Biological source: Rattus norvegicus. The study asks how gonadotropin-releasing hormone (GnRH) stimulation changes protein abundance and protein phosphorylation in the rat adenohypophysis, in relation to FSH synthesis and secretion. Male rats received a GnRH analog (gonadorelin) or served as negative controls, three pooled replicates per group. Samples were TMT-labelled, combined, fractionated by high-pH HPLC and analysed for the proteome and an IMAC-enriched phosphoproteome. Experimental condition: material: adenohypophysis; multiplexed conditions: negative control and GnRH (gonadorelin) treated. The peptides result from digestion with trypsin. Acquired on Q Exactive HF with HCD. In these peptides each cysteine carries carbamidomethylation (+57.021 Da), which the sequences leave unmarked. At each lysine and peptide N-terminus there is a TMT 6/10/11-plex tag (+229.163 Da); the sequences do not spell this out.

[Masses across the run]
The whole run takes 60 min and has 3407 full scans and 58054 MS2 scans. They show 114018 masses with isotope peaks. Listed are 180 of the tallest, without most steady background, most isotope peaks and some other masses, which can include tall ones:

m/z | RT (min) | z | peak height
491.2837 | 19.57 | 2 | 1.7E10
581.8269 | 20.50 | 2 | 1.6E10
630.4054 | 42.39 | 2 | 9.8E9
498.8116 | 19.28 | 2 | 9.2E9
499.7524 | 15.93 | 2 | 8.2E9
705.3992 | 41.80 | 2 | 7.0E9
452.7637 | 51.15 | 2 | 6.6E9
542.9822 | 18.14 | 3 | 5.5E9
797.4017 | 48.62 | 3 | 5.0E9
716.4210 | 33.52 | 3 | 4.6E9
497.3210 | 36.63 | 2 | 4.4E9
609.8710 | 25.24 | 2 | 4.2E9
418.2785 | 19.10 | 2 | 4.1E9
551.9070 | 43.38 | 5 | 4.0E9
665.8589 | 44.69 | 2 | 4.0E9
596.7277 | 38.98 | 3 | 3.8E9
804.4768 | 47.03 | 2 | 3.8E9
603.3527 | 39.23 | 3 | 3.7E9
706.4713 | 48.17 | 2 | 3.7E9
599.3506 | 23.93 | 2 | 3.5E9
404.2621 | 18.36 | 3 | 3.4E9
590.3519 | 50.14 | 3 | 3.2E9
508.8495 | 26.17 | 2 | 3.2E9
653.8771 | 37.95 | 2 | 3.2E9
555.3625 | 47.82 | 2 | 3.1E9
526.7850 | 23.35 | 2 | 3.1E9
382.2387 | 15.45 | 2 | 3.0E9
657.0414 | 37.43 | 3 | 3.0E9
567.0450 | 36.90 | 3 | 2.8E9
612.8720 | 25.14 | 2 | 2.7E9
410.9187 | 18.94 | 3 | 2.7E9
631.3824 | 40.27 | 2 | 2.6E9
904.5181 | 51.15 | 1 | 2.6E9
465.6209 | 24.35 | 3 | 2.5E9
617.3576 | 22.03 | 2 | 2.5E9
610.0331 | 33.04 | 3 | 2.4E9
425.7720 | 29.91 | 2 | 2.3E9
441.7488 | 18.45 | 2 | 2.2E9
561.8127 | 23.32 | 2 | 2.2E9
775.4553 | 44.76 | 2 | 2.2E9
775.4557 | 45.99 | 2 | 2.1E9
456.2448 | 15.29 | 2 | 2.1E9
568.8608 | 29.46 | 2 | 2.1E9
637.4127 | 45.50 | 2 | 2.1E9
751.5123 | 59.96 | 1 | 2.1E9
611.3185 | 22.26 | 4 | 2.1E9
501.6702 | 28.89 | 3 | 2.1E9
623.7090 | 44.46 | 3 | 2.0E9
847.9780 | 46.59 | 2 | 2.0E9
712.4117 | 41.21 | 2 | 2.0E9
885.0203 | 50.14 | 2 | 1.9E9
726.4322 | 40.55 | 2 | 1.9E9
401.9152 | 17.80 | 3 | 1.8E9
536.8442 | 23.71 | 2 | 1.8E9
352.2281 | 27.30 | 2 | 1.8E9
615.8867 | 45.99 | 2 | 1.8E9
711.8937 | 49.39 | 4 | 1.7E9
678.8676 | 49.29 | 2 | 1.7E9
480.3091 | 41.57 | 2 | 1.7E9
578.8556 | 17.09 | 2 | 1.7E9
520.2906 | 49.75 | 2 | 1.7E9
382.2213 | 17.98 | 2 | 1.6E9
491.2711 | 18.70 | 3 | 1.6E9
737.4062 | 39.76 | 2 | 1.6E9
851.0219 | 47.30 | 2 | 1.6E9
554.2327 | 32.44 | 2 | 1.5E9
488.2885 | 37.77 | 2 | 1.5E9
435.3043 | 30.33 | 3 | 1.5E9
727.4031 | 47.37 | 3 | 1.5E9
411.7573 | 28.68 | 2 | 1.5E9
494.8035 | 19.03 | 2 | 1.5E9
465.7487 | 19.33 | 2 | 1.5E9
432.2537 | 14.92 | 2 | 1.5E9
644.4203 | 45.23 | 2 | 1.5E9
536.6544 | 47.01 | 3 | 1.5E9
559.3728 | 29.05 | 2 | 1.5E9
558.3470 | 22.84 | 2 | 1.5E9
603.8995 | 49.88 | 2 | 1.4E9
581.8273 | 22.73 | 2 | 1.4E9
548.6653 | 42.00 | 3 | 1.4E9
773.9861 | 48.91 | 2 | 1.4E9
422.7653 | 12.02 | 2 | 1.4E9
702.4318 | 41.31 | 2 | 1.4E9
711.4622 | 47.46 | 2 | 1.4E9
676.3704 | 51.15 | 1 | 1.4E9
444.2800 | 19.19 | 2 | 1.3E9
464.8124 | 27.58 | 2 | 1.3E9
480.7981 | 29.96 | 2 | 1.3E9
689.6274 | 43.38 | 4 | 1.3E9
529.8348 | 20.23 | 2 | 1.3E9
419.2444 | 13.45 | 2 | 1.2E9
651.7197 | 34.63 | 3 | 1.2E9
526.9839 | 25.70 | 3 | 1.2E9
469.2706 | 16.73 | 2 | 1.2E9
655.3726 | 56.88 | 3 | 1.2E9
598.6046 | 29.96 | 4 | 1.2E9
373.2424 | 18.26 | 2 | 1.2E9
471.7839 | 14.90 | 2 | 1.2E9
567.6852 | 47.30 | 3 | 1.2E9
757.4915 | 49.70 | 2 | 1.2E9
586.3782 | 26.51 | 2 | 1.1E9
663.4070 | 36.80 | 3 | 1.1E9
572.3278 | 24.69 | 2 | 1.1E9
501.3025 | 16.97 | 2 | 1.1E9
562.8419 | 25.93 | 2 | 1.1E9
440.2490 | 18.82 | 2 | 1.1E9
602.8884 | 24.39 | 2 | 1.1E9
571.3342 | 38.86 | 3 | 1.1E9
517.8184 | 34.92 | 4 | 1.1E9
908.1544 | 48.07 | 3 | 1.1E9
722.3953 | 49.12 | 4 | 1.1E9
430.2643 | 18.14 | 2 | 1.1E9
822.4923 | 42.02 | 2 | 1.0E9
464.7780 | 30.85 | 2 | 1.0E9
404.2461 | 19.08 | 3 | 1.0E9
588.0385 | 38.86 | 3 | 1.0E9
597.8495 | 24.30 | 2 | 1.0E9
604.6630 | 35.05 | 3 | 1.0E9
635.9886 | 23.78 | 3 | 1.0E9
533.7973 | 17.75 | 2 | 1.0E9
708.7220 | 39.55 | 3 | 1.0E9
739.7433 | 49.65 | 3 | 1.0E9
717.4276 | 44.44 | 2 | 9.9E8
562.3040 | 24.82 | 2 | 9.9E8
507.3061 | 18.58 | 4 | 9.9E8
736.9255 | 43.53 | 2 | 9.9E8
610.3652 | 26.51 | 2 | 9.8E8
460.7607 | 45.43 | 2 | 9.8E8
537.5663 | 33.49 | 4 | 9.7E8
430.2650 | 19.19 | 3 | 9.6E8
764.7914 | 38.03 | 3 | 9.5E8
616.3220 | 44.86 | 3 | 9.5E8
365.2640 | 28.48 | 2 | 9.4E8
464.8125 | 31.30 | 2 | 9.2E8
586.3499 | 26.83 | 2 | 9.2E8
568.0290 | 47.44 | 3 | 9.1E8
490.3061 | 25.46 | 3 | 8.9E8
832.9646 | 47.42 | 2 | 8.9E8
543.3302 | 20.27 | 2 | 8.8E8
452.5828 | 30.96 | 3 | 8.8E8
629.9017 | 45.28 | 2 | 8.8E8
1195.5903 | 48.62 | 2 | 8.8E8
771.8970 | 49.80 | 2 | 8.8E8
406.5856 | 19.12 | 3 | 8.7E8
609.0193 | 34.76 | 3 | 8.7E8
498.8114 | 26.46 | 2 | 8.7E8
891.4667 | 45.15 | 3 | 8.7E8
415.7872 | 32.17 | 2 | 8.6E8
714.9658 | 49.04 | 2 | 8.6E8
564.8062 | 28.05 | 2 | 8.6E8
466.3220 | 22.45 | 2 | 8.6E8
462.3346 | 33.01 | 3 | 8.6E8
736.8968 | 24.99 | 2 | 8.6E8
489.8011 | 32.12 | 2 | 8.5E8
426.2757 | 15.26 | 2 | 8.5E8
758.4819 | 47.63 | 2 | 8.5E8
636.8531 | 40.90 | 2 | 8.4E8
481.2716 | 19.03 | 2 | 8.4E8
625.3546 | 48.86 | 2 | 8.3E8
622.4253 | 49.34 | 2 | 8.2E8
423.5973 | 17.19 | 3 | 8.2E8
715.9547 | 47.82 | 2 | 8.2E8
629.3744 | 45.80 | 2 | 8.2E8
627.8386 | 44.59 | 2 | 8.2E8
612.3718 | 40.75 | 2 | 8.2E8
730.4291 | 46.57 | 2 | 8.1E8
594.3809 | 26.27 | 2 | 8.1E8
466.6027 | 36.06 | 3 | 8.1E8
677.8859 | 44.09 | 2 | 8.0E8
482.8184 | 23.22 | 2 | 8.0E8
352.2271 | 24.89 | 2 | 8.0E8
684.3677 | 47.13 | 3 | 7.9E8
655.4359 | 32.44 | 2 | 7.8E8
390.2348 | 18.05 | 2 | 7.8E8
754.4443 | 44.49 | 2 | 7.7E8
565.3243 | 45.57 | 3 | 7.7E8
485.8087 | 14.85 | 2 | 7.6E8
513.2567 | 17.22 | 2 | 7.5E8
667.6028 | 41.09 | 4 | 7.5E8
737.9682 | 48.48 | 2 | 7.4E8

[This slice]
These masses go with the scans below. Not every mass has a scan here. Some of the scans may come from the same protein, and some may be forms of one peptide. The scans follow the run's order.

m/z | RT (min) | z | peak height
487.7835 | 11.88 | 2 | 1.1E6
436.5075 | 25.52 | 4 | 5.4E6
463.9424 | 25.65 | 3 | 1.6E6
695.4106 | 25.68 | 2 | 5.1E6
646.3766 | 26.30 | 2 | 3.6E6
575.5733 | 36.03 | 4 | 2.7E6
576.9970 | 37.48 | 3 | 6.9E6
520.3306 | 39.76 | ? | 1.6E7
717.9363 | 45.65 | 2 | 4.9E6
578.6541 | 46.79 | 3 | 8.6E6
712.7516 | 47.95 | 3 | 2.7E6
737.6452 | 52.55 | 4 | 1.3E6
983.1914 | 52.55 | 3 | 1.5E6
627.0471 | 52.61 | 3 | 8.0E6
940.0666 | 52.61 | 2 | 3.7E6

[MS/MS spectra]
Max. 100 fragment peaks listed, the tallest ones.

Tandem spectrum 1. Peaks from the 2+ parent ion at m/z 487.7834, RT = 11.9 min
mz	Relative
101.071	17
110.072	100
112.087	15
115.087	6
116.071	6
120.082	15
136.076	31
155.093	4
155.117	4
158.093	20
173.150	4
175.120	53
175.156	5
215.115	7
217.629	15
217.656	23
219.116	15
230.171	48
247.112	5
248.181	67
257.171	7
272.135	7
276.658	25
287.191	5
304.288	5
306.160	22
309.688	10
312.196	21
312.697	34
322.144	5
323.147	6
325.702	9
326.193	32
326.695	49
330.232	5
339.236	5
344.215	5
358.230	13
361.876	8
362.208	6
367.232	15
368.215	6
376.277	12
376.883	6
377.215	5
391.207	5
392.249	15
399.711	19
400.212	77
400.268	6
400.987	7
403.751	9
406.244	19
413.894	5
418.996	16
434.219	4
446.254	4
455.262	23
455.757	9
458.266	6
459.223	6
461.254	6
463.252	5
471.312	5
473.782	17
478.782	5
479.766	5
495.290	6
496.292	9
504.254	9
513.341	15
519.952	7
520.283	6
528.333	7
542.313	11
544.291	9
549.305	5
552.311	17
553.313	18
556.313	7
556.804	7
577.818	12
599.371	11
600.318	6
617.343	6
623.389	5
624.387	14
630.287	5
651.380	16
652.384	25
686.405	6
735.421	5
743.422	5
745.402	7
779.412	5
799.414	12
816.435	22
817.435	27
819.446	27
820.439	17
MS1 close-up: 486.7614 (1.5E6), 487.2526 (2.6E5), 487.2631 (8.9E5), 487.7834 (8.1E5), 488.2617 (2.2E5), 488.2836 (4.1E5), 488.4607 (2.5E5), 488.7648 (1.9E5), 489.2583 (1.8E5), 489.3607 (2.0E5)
Sequences that fit:
- GALGASGGR (prob. 90%)
From: Potassium voltage-gated channel subfamily B member 1 (Kcnb1, P15387)
Assigned peaks: imm. R-NH3 (112.09), y1-NH3 (158.09), y1 (175.12), y2-NH3 (215.12), tag ion (230.17), y3-NH3 (272.14), b1 (287.19), a2 (330.23), b2 (358.23), b3 (471.31), p-H2O++ (478.78), y6 (504.25), b4 (528.33), b5 (599.37), y7-NH3 (600.32), y7 (617.34), b6 (686.41), b7 (743.42)

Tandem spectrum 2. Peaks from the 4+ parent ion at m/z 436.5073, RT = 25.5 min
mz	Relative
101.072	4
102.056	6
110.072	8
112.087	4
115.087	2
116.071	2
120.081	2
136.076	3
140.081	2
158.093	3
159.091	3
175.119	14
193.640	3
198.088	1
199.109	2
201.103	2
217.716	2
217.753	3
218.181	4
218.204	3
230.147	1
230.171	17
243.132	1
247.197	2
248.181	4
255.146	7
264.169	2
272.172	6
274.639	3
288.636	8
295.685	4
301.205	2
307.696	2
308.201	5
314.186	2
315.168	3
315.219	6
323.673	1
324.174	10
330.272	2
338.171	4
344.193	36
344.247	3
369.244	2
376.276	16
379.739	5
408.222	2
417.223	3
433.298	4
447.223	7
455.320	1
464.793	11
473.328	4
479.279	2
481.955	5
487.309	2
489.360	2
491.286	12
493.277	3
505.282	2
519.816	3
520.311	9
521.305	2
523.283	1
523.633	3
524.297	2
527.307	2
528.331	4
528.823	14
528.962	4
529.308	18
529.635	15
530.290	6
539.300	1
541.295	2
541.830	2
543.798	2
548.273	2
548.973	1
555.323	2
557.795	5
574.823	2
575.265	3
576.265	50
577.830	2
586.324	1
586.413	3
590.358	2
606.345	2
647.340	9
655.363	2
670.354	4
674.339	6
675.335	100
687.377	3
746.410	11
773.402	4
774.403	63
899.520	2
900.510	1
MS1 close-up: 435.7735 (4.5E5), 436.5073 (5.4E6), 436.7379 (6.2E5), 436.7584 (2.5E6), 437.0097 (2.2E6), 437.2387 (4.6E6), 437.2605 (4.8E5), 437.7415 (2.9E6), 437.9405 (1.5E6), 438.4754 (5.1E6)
Sequences that fit:
- RWDQGLEKPR (prob. 99%)
From: Protein flightless-1 homolog (Flii, Q5RKI5)
Assigned peaks: imm. Q (101.07), imm. E (102.06), imm. R-NH3 (112.09), y1-NH3 (158.09), imm. W (159.09), y1 (175.12), b1++ (193.64), tag ion (230.17), y2-NH3 (255.15), y2 (272.17), y3++ (315.22), b3++ (344.19), y4++ (379.74), b4++ (408.22), y6++ (464.79), b8+++ (491.29), b6++ (493.28), y7-H2O++ (519.82), y7-NH3++ (520.31), b9+++ (523.63), y7++ (528.82), b2-NH3 (555.32), b7++ (557.80), b3-NH3 (670.35), b3 (687.38)

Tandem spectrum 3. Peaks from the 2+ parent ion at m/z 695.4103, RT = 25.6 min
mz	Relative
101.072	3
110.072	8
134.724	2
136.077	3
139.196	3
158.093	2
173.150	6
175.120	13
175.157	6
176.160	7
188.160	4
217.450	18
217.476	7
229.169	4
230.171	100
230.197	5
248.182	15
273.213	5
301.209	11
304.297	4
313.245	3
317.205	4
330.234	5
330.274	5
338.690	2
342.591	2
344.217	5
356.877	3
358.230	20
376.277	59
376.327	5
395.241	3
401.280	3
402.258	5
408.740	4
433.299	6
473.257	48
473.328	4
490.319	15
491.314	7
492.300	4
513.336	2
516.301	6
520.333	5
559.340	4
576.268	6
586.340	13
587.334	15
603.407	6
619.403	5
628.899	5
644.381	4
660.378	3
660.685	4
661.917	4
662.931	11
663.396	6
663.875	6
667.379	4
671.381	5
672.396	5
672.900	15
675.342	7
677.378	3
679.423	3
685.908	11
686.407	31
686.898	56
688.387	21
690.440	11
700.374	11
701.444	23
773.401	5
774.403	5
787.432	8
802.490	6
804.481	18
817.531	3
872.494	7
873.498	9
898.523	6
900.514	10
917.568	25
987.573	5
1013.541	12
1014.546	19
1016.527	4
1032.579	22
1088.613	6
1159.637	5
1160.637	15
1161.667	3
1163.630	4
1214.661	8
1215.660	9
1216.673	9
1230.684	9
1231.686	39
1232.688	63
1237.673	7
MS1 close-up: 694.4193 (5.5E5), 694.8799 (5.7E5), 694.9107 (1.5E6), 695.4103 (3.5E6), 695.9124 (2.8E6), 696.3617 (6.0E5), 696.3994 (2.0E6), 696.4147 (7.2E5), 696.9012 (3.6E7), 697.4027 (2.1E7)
Sequences that fit:
- QDINSLNK (prob. 99%)
From: Syntaxin-5 (Stx5, Q08851)
Assigned peaks: imm. Q (101.07), tag ion (230.17), a1 (330.23), b1 (358.23), y1 (376.28), b2 (473.26), y2 (490.32), b3 (586.34), y3 (603.41), p-H2O++ (686.41), p-NH3++ (686.90), y4 (690.44), b4 (700.37), y5 (804.48), b6 (900.51), y6 (917.57), b7 (1014.55), y7 (1032.58)

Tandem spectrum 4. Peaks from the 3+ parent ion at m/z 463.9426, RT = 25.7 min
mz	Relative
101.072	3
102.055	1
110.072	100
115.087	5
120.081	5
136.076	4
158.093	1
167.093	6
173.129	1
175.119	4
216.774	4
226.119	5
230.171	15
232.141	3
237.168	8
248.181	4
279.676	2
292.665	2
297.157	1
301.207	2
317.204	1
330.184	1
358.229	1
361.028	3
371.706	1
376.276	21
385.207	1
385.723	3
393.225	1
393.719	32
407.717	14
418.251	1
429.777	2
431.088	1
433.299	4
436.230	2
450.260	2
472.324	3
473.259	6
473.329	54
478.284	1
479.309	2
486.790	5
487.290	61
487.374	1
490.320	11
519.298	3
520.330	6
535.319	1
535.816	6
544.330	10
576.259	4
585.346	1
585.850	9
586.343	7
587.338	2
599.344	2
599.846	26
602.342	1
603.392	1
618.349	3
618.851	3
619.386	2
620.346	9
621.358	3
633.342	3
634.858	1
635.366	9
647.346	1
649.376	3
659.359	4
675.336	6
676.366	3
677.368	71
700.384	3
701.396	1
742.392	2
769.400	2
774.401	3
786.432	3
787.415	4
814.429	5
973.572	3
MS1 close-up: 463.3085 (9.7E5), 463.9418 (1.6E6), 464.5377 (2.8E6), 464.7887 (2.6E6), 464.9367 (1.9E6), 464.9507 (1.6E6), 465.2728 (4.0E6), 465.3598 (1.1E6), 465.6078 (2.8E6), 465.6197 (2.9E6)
Same neutral mass as scan 3, at another charge and at about the same time. Shared peaks include scan 3's b1, b2, b3, b4, y1 and y2.
Sequences that fit:
- QDINSLNK (prob. 90%)
From: Syntaxin-5 (Stx5, Q08851)
Assigned peaks: imm. Q (101.07), tag ion (230.17), b1 (358.23), y1 (376.28), b2 (473.26), y2 (490.32), b3 (586.34), b4 (700.38), b5-H2O (769.40), b5 (787.42)

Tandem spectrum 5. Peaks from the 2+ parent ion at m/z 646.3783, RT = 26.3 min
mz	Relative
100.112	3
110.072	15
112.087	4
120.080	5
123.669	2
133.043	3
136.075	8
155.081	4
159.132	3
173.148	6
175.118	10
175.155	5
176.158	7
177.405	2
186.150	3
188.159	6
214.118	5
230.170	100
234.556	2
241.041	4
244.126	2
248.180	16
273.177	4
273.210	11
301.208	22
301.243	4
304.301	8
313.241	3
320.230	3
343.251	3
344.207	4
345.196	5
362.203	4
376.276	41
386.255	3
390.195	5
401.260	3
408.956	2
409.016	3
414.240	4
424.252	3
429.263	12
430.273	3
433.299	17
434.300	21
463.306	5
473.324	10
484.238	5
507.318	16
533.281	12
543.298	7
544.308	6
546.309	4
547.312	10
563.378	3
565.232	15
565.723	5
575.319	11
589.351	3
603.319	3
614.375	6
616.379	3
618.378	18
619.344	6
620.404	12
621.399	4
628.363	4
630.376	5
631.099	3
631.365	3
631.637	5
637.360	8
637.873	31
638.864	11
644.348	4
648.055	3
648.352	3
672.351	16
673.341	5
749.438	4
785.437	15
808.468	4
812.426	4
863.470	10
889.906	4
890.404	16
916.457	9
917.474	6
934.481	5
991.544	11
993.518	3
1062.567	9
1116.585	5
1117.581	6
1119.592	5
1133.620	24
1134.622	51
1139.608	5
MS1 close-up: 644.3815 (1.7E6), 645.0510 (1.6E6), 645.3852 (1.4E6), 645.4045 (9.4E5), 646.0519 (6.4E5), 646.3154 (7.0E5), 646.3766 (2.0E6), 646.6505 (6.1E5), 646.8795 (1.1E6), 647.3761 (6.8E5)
Sequences that fit:
- AQNELMK (prob. 99%)
From: Structural maintenance of chromosomes protein (Smc2, D4A5Q2)
Assigned peaks: tag ion (230.17), a1 (273.21), b1 (301.21), y1 (376.28), b2 (429.26), y2 (507.32), b3 (543.30), y3 (620.40), p-H2O++ (637.36), p-NH3++ (637.87), b4 (672.35), y4 (749.44), b5 (785.44), y5 (863.47), y6 (991.54)

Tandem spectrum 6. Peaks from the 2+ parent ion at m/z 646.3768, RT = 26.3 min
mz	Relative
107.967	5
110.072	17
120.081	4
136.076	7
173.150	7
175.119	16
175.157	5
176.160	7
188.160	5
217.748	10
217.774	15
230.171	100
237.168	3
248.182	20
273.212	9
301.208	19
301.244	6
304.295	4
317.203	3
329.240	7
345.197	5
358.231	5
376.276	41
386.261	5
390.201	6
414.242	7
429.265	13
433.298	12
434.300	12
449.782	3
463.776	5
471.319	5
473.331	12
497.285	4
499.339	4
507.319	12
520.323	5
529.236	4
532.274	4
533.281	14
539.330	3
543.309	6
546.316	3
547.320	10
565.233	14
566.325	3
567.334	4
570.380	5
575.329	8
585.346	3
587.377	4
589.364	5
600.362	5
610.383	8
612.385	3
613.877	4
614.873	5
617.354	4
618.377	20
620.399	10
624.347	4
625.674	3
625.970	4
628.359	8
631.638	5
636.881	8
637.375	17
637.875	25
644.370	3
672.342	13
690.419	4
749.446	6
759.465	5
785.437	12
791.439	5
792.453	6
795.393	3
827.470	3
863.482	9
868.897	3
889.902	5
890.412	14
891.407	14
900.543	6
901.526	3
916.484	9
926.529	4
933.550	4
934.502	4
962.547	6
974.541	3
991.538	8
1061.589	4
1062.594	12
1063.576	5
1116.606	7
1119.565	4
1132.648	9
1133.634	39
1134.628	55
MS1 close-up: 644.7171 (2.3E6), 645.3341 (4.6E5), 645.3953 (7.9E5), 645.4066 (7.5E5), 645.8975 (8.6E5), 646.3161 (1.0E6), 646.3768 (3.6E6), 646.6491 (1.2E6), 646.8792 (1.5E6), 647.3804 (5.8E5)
The same precursor as scan 5 and at about the same time. Shared peaks include that scan's b4, b5, y1, y2, y3, y4, y5 and y6.
Sequences that fit:
- AQNELMK (prob. 99%)
From: Structural maintenance of chromosomes protein (Smc2, D4A5Q2)
Assigned peaks: tag ion (230.17), a1 (273.21), b1 (301.21), y1 (376.28), b2 (429.27), y2 (507.32), b3 (543.31), y3 (620.40), p-H2O++ (637.38), p-H2O++ iso1 (637.88), b4 (672.34), y4 (749.45), b5 (785.44), y5 (863.48), b6 (916.48), y6 (991.54)

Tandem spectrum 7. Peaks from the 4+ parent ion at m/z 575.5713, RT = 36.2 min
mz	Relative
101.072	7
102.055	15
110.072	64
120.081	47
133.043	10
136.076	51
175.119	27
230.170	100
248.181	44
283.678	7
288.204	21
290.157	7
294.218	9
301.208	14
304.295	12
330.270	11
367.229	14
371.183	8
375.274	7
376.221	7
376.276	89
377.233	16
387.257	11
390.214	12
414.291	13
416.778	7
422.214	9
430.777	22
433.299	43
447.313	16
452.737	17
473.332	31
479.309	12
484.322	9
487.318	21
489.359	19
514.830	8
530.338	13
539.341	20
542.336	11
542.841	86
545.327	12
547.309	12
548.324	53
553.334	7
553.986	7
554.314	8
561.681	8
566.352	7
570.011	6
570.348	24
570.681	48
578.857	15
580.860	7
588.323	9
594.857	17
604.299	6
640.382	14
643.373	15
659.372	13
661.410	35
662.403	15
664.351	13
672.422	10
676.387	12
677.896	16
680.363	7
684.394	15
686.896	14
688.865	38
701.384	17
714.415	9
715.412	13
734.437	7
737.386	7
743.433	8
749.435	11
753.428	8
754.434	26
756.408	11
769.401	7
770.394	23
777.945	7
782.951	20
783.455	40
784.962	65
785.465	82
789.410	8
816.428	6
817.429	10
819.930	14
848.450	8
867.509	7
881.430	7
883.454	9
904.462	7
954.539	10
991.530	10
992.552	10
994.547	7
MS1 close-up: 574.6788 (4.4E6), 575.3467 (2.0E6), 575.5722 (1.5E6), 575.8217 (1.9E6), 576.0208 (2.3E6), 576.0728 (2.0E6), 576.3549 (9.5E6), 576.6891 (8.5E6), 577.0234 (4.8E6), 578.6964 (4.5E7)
Sequences that fit:
- ALCTNDDKYVIDGK (prob. 99%)
From: Rho GTPase-activating protein 35 (Arhgap35, P81128)
Assigned peaks: imm. C(cam) (133.04), imm. Y (136.08), tag ion (230.17), b1 (301.21), int YVI (376.22), y1 (376.28), b2 (414.29), y2 (433.30), y3 (548.32), int DDK (588.32), y4 (661.41), b8++ (688.87), b9++ (770.39), b5 (789.41), b10++ (819.93), y13-NH3++ (991.53)
Probably co-isolated: KWSLNTYK (3+, m/z 576.36): y2 (539.34), y3 (640.38), y4 (754.43), y5 (867.51), y6 (954.54)

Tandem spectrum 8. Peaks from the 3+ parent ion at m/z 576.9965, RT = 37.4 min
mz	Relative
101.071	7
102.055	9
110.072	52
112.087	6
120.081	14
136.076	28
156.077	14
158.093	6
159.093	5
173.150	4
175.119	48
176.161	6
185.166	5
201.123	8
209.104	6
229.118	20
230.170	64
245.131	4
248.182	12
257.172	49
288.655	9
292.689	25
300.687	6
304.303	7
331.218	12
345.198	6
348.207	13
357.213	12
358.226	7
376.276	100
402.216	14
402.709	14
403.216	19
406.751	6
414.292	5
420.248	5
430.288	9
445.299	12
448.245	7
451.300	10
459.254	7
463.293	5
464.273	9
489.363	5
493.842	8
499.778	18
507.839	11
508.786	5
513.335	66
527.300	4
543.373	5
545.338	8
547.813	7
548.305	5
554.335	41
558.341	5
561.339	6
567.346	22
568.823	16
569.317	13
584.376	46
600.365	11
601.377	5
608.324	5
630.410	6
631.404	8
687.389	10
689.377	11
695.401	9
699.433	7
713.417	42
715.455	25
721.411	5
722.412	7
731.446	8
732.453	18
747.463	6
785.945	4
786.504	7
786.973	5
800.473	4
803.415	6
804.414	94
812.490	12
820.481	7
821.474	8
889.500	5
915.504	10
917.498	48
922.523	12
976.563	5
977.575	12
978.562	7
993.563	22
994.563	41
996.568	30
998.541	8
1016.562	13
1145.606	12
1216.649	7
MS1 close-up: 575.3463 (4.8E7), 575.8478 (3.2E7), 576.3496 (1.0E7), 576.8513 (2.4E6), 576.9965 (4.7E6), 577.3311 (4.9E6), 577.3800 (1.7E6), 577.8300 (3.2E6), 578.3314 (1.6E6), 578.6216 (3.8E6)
Sequences that fit:
- SMQIDLVEAHK (prob. 99%)
From: Rho GTPase-activating protein 35 (Arhgap35, P81128)
Assigned peaks: imm. Q (101.07), imm. E (102.06), imm. H (110.07), int ID-CO (201.12), int AH (209.10), int ID (229.12), tag ion (230.17), y2++ (257.17), y3++ (292.69), y4-H2O++ (348.21), y4++ (357.21), y1 (376.28), y5++ (406.75), a2 (420.25), b2 (448.25), y6++ (463.29), y2 (513.34), a3 (548.31), y3-NH3 (567.35), y8-NH3++ (568.82), y3 (584.38), b4 (689.38), y4-H2O (695.40), y4 (713.42), b5 (804.41), y5 (812.49), a6 (889.50), b6 (917.50), b7-H2O (998.54), b7 (1016.56), b8 (1145.61), b9 (1216.65)

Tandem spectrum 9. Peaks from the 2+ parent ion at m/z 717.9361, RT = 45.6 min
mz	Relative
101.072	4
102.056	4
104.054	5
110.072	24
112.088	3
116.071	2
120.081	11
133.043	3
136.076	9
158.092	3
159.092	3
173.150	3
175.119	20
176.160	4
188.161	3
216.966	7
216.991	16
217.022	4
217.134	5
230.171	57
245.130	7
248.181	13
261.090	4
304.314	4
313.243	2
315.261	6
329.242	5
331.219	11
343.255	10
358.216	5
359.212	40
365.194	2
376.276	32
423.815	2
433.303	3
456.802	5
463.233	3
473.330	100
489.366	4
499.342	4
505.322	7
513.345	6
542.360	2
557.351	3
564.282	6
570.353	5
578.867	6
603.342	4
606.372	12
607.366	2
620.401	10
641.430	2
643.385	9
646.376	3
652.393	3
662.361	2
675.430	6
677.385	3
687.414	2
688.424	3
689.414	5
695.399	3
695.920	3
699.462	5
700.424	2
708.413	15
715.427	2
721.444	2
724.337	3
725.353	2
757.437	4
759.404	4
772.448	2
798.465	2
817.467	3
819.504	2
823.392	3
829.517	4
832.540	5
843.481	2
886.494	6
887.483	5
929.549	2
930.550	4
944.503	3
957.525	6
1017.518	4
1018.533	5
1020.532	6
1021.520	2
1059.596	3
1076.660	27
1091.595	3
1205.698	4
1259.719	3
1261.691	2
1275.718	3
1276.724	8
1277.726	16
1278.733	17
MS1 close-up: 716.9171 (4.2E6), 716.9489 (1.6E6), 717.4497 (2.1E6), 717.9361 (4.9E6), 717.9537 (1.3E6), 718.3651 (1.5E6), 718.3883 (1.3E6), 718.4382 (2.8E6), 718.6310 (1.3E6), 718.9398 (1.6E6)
Sequences that fit:
- EPFLLTEK (prob. 95%)
From: 1-phosphatidylinositol 3-phosphate 5-kinase (Pikfyve, A0A8I5YBG1)
Assigned peaks: imm. E (102.06), imm. F (120.08), tag ion (230.17), a1 (331.22), int PFL (358.22), b1 (359.21), y1 (376.28), y2 (505.32), b3 (603.34), y3 (606.37), b5 (829.52), y5 (832.54), b6 (930.55), b7 (1059.60), y7 (1076.66)

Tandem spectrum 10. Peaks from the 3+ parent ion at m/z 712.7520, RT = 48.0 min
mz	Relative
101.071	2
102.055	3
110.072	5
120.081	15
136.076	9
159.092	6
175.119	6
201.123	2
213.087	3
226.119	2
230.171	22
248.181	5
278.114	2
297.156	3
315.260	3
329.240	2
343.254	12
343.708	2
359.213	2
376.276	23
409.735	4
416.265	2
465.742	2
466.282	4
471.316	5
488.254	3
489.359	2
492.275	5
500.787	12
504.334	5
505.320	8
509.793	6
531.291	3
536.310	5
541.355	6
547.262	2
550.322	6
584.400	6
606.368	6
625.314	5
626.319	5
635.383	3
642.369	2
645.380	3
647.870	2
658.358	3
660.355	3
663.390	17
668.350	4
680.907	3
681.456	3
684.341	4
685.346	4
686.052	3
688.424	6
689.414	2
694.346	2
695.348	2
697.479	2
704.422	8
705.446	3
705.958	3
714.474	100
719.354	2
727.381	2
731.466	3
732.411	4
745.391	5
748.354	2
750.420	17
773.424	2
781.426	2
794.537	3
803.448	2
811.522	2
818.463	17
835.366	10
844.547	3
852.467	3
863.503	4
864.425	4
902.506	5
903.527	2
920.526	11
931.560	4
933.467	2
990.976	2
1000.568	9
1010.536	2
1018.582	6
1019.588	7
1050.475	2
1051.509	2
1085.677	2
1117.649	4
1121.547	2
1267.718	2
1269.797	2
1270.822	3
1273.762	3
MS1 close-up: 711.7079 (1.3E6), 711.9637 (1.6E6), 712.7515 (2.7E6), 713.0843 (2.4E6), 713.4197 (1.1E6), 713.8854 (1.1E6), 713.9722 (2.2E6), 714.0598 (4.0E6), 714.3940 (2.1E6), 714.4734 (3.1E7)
Sequences that fit:
- IPTYNISVVGLSGTEK (prob. 99%)
From: Rho GTPase-activating protein 35 (Arhgap35, P81128)
Assigned peaks: imm. E (102.06), imm. Y (136.08), tag ion (230.17), a1 (315.26), b1 (343.25), y1 (376.28), y2 (505.32), b3 (541.36), y3 (606.37), y4-H2O (645.38), y4 (663.39), b4 (704.42), y5-H2O (732.41), y5 (750.42), b5 (818.46), y6 (863.50), y7-H2O (902.51), y7 (920.53), b6 (931.56), b7-H2O (1000.57), b7 (1018.58), y8 (1019.59), b8 (1117.65)

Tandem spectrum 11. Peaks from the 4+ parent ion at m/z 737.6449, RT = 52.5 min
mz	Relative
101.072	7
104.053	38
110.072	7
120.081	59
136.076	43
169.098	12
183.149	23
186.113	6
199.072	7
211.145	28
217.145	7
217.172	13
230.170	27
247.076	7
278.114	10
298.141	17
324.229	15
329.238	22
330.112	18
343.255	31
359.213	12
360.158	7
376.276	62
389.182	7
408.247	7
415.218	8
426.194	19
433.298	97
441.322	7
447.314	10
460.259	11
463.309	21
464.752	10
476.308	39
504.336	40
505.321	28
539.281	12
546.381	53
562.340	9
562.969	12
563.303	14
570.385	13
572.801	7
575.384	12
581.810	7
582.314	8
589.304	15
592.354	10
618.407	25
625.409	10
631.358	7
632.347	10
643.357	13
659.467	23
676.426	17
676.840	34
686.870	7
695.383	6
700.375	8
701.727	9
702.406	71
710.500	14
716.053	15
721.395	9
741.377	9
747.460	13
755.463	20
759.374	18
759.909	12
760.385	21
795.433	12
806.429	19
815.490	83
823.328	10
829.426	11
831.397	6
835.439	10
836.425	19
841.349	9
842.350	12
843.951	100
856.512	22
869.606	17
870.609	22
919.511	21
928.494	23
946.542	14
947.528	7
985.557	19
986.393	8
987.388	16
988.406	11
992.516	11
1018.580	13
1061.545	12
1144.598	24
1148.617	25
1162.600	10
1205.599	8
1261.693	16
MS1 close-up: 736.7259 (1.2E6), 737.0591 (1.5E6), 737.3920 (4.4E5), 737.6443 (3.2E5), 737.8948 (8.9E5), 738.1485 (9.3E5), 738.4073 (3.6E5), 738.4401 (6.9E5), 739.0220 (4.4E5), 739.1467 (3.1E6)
Sequences that fit:
- IPFDLMDTVPAEQLYETHLEK (prob. 99%)
From: Rho GTPase-activating protein 35 (Arhgap35, P81128)
Assigned peaks: imm. Q (101.07), imm. M (104.05), imm. H (110.07), imm. F (120.08), imm. Y (136.08), int PA (169.10), tag ion (230.17), int MD (247.08), int PAE (298.14), b1 (343.26), int PFD (360.16), y1 (376.28), y2 (505.32), int PAEQL (539.28), y12+++ (562.97), y12+++ iso1 (563.30), y3 (618.41), y8++ (631.36), y9-NH3++ (686.87), y9++ (695.38), b4 (702.41), y4 (755.46), y10++ (759.91), y11++ (795.43), b5 (815.49), y12-NH3++ (835.44), y12++ (843.95), y5 (856.51), b6 (946.54), y6 (985.56), y15-H2O++ (992.52), b7 (1061.55), b8-H2O (1144.60), y7 (1148.62), b8 (1162.60), b9 (1261.69)
Probably co-isolated: GNEIYLVWSQLPSLQGVDEESK (4+, m/z 738.15): y2 (463.31), y3 (592.35), y4 (721.40), b5 (806.43), y5 (836.43), b6 (919.51), b7 (1018.58)

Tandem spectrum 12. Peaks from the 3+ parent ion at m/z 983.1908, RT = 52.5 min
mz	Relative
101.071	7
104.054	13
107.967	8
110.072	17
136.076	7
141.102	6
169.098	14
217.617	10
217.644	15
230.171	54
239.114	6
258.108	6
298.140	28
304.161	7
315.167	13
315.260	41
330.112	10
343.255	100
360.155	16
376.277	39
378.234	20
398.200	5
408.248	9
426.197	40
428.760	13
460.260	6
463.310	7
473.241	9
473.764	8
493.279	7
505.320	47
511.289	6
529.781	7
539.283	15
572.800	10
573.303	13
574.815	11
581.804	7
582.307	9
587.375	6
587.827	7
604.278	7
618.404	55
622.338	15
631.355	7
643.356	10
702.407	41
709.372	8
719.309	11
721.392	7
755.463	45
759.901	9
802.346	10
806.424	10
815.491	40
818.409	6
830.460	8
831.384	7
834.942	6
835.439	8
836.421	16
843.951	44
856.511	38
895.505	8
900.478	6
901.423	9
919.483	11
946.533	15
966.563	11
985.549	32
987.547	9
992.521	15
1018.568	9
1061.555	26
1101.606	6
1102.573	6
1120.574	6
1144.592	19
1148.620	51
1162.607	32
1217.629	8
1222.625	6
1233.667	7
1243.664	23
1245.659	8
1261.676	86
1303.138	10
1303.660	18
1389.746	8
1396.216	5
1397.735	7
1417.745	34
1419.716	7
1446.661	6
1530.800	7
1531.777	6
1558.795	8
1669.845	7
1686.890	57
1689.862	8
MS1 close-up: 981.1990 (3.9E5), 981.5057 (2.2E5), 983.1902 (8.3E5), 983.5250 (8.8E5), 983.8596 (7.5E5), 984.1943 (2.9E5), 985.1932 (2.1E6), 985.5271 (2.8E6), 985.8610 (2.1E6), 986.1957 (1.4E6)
The same neutral mass as scan 11, at another charge and at about the same time. Recurring here: that scan's y3, y4, y5, y6, y7, y8++, y10++ and y12++.
Sequences that fit:
- IPFDLMDTVPAEQLYETHLEK (prob. 99%)
From: Rho GTPase-activating protein 35 (Arhgap35, P81128)
Assigned peaks: imm. Q (101.07), imm. M (104.05), imm. H (110.07), imm. Y (136.08), int PA-CO (141.10), int PA (169.10), tag ion (230.17), int TH (239.11), int EQ (258.11), int PAE (298.14), a1 (315.26), b1 (343.26), int PFD (360.16), y1 (376.28), y4++ (378.23), int PAEQ (426.20), y5++ (428.76), int PFDL (473.24), y6++ (493.28), y2 (505.32), int PAEQL (539.28), y7++ (574.82), b3 (587.38), int PFDLM (604.28), y3 (618.40), y8++ (631.36), b4 (702.41), int PFDLMD (719.31), y4 (755.46), y10++ (759.90), b5 (815.49), y12-H2O++ (834.94), y12-NH3++ (835.44), y12++ (843.95), y5 (856.51), b6 (946.53), y6 (985.55), y15-H2O++ (992.52), b7 (1061.56), b8-H2O (1144.59), y7 (1148.62), b8 (1162.61), b9-H2O (1243.66), b9 (1261.68), y9 (1389.75), b12 (1558.80), b13-NH3 (1669.85)

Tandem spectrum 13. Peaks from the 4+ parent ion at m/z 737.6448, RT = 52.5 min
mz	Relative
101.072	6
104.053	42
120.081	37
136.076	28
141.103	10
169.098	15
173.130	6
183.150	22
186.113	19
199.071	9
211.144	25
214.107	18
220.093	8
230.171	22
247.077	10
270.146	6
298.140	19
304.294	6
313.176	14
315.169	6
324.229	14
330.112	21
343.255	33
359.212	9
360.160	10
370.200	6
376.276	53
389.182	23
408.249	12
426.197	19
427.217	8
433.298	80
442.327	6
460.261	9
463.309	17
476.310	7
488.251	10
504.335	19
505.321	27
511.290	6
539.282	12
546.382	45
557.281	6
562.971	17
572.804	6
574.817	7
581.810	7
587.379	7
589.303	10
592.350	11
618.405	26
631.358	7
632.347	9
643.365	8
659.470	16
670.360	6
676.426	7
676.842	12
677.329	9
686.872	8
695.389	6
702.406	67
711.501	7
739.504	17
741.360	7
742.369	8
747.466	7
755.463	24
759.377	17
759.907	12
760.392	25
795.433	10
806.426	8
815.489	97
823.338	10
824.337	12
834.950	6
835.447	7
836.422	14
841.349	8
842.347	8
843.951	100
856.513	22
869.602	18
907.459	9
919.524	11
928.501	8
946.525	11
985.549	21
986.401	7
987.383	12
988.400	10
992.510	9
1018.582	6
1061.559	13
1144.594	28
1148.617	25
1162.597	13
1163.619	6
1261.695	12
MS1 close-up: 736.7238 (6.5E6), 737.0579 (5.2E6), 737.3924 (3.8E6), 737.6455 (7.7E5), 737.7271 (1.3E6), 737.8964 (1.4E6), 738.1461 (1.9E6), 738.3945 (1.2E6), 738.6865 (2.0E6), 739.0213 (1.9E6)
Same precursor as scan 11 and at about the same time. Recurring here: that scan's y6, y7, y8++, y9++, y10++, y11++, y12++ and y12+++.
Sequences that fit:
- IPFDLMDTVPAEQLYETHLEK (prob. 99%)
From: Rho GTPase-activating protein 35 (Arhgap35, P81128)
Assigned peaks: imm. Q (101.07), imm. M (104.05), imm. F (120.08), imm. Y (136.08), int PA-CO (141.10), int PA (169.10), tag ion (230.17), int MD (247.08), int PAE (298.14), b1 (343.26), int PFD (360.16), y1 (376.28), int PAEQ (426.20), y2 (505.32), int PAEQL (539.28), y12+++ (562.97), y7++ (574.82), b3 (587.38), y3 (618.41), y8++ (631.36), y9-NH3++ (686.87), y9++ (695.39), b4 (702.41), y4 (755.46), y10++ (759.91), y11++ (795.43), b5 (815.49), y12-H2O++ (834.95), y12-NH3++ (835.45), y12++ (843.95), y5 (856.51), b6 (946.53), y6 (985.55), y15-H2O++ (992.51), b7 (1061.56), b8-H2O (1144.59), y7 (1148.62), b8 (1162.60)

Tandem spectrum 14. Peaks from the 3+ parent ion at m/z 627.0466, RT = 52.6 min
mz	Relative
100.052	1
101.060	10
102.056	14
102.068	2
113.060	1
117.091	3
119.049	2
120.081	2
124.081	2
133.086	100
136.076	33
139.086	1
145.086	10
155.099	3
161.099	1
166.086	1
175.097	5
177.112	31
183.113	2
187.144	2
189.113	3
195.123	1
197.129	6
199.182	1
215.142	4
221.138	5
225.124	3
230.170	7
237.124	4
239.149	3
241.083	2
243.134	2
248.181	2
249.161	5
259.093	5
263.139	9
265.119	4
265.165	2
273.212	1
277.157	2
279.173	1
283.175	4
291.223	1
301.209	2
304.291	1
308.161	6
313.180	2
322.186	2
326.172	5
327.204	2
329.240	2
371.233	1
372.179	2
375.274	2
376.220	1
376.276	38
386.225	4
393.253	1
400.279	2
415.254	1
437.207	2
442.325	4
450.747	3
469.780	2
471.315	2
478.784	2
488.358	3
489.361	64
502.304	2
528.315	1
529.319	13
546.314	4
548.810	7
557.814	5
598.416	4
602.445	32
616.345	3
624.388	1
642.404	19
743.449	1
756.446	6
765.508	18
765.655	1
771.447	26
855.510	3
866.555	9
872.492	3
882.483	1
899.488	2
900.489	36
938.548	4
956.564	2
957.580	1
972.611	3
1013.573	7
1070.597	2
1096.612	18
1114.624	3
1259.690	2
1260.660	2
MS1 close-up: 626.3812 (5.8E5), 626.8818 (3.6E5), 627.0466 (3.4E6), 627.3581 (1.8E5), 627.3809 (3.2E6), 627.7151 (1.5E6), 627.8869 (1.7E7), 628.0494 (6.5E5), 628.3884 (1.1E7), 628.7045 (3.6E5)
Sequences that fit:
- AVEIEELTYIIK (prob. 99%)
From: Syntaxin-5 (Stx5, Q08851)
Assigned peaks: imm. E (102.06), imm. Y (136.08), int EI-H2O (225.12), tag ion (230.17), int TY-CO (237.12), int EE-H2O (241.08), int EI (243.13), int YI-CO (249.16), int EE (259.09), int TY (265.12), a1 (273.21), int YI (277.16), b1 (301.21), int EIE (372.18), y1 (376.28), b2 (400.28), y2 (489.36), b3 (529.32), y3 (602.45), b4-H2O (624.39), b4 (642.40), a5 (743.45), y4 (765.51), b5 (771.45), y5 (866.56), a6 (872.49), b6-H2O (882.48), b6 (900.49), b7 (1013.57), b8-H2O (1096.61), b8 (1114.62)

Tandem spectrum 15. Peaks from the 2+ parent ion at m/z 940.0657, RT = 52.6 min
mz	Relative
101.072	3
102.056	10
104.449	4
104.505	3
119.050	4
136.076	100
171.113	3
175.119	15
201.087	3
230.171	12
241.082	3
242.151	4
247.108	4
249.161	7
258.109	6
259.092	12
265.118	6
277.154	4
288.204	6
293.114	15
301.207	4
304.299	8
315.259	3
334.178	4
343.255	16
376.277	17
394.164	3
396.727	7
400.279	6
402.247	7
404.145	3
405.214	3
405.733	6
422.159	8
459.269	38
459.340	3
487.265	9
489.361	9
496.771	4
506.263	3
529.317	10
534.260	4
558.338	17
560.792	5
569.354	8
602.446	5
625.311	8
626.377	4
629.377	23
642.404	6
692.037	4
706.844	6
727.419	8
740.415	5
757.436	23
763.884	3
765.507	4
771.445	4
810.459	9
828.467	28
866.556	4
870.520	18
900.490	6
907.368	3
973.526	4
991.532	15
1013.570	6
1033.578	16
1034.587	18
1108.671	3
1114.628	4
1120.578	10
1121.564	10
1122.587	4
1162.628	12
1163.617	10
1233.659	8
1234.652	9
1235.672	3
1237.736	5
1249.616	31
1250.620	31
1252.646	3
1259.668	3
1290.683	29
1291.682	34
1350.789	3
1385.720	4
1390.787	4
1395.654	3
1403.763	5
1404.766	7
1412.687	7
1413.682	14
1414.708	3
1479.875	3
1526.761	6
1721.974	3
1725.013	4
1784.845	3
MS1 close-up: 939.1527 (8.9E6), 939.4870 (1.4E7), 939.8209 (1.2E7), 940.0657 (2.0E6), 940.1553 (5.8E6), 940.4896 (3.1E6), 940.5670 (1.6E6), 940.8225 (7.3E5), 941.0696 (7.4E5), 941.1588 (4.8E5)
Same neutral mass as scan 14, in a different charge state and at about the same time. Recurring here: that scan's b6, b7, b8, y1, y2, y3, y4 and y5.
Sequences that fit:
- AVEIEELTYIIK (prob. 99%)
From: Syntaxin-5 (Stx5, Q08851)
Assigned peaks: imm. E (102.06), imm. Y (136.08), tag ion (230.17), b1 (301.21), y1 (376.28), b2 (400.28), y2 (489.36), b3 (529.32), y3 (602.45), b4 (642.40), y10++ (740.42), y4 (765.51), b5 (771.45), y5 (866.56), b6 (900.49), b7 (1013.57), y7 (1108.67), b8 (1114.63), y8 (1237.74), b9-H2O (1259.67), y9 (1350.79), b10 (1390.79), y10 (1479.88)
Probably co-isolated: LPEGTTYEEYLGAEYLQAVGNIR (3+, m/z 939.15): y1 (175.12), y2 (288.20), y3 (402.25), y4 (459.27), y5 (558.34), b3 (569.35), b4 (626.38), y6 (629.38), b5 (727.42), y7 (757.44), b6 (828.47), y8 (870.52), b7 (991.53), y9 (1033.58), b8 (1120.58), y10 (1162.63), y11 (1233.66), b9 (1249.62), y12 (1290.68), y13 (1403.76), b10 (1412.69)

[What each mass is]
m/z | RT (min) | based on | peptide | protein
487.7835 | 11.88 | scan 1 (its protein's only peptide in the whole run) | GALGASGGR | Kcnb1 (rests on one peptide)
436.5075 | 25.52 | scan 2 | RWDQGLEKPR | Flii
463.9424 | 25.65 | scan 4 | QDINSLNK | Stx5
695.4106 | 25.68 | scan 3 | QDINSLNK | Stx5
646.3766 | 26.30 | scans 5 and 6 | AQNELMK | Smc2
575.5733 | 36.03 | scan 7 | ALCTNDDKYVIDGK | Arhgap35
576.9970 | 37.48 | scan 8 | SMQIDLVEAHK | Arhgap35
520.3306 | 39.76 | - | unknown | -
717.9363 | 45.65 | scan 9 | EPFLLTEK | Pikfyve
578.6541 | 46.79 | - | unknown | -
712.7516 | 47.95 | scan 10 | IPTYNISVVGLSGTEK | Arhgap35
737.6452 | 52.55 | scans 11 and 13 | IPFDLMDTVPAEQLYETHLEK | Arhgap35
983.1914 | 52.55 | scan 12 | IPFDLMDTVPAEQLYETHLEK | Arhgap35
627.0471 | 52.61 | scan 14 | AVEIEELTYIIK | Stx5
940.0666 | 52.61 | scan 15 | AVEIEELTYIIK | Stx5

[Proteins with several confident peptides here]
- Scans 3, 4, 14 and 15: 2 peptides of Syntaxin-5 (Stx5, Q08851). These scans cover residues 129-148 of its 355 residues.
- Scans 7, 8, 10, 11, 12 and 13: 4 peptides of Rho GTPase-activating protein 35 (Arhgap35, P81128). These scans cover residues 11-26, 402-422, 618-631 and 1336-1346 of its 1499 residues.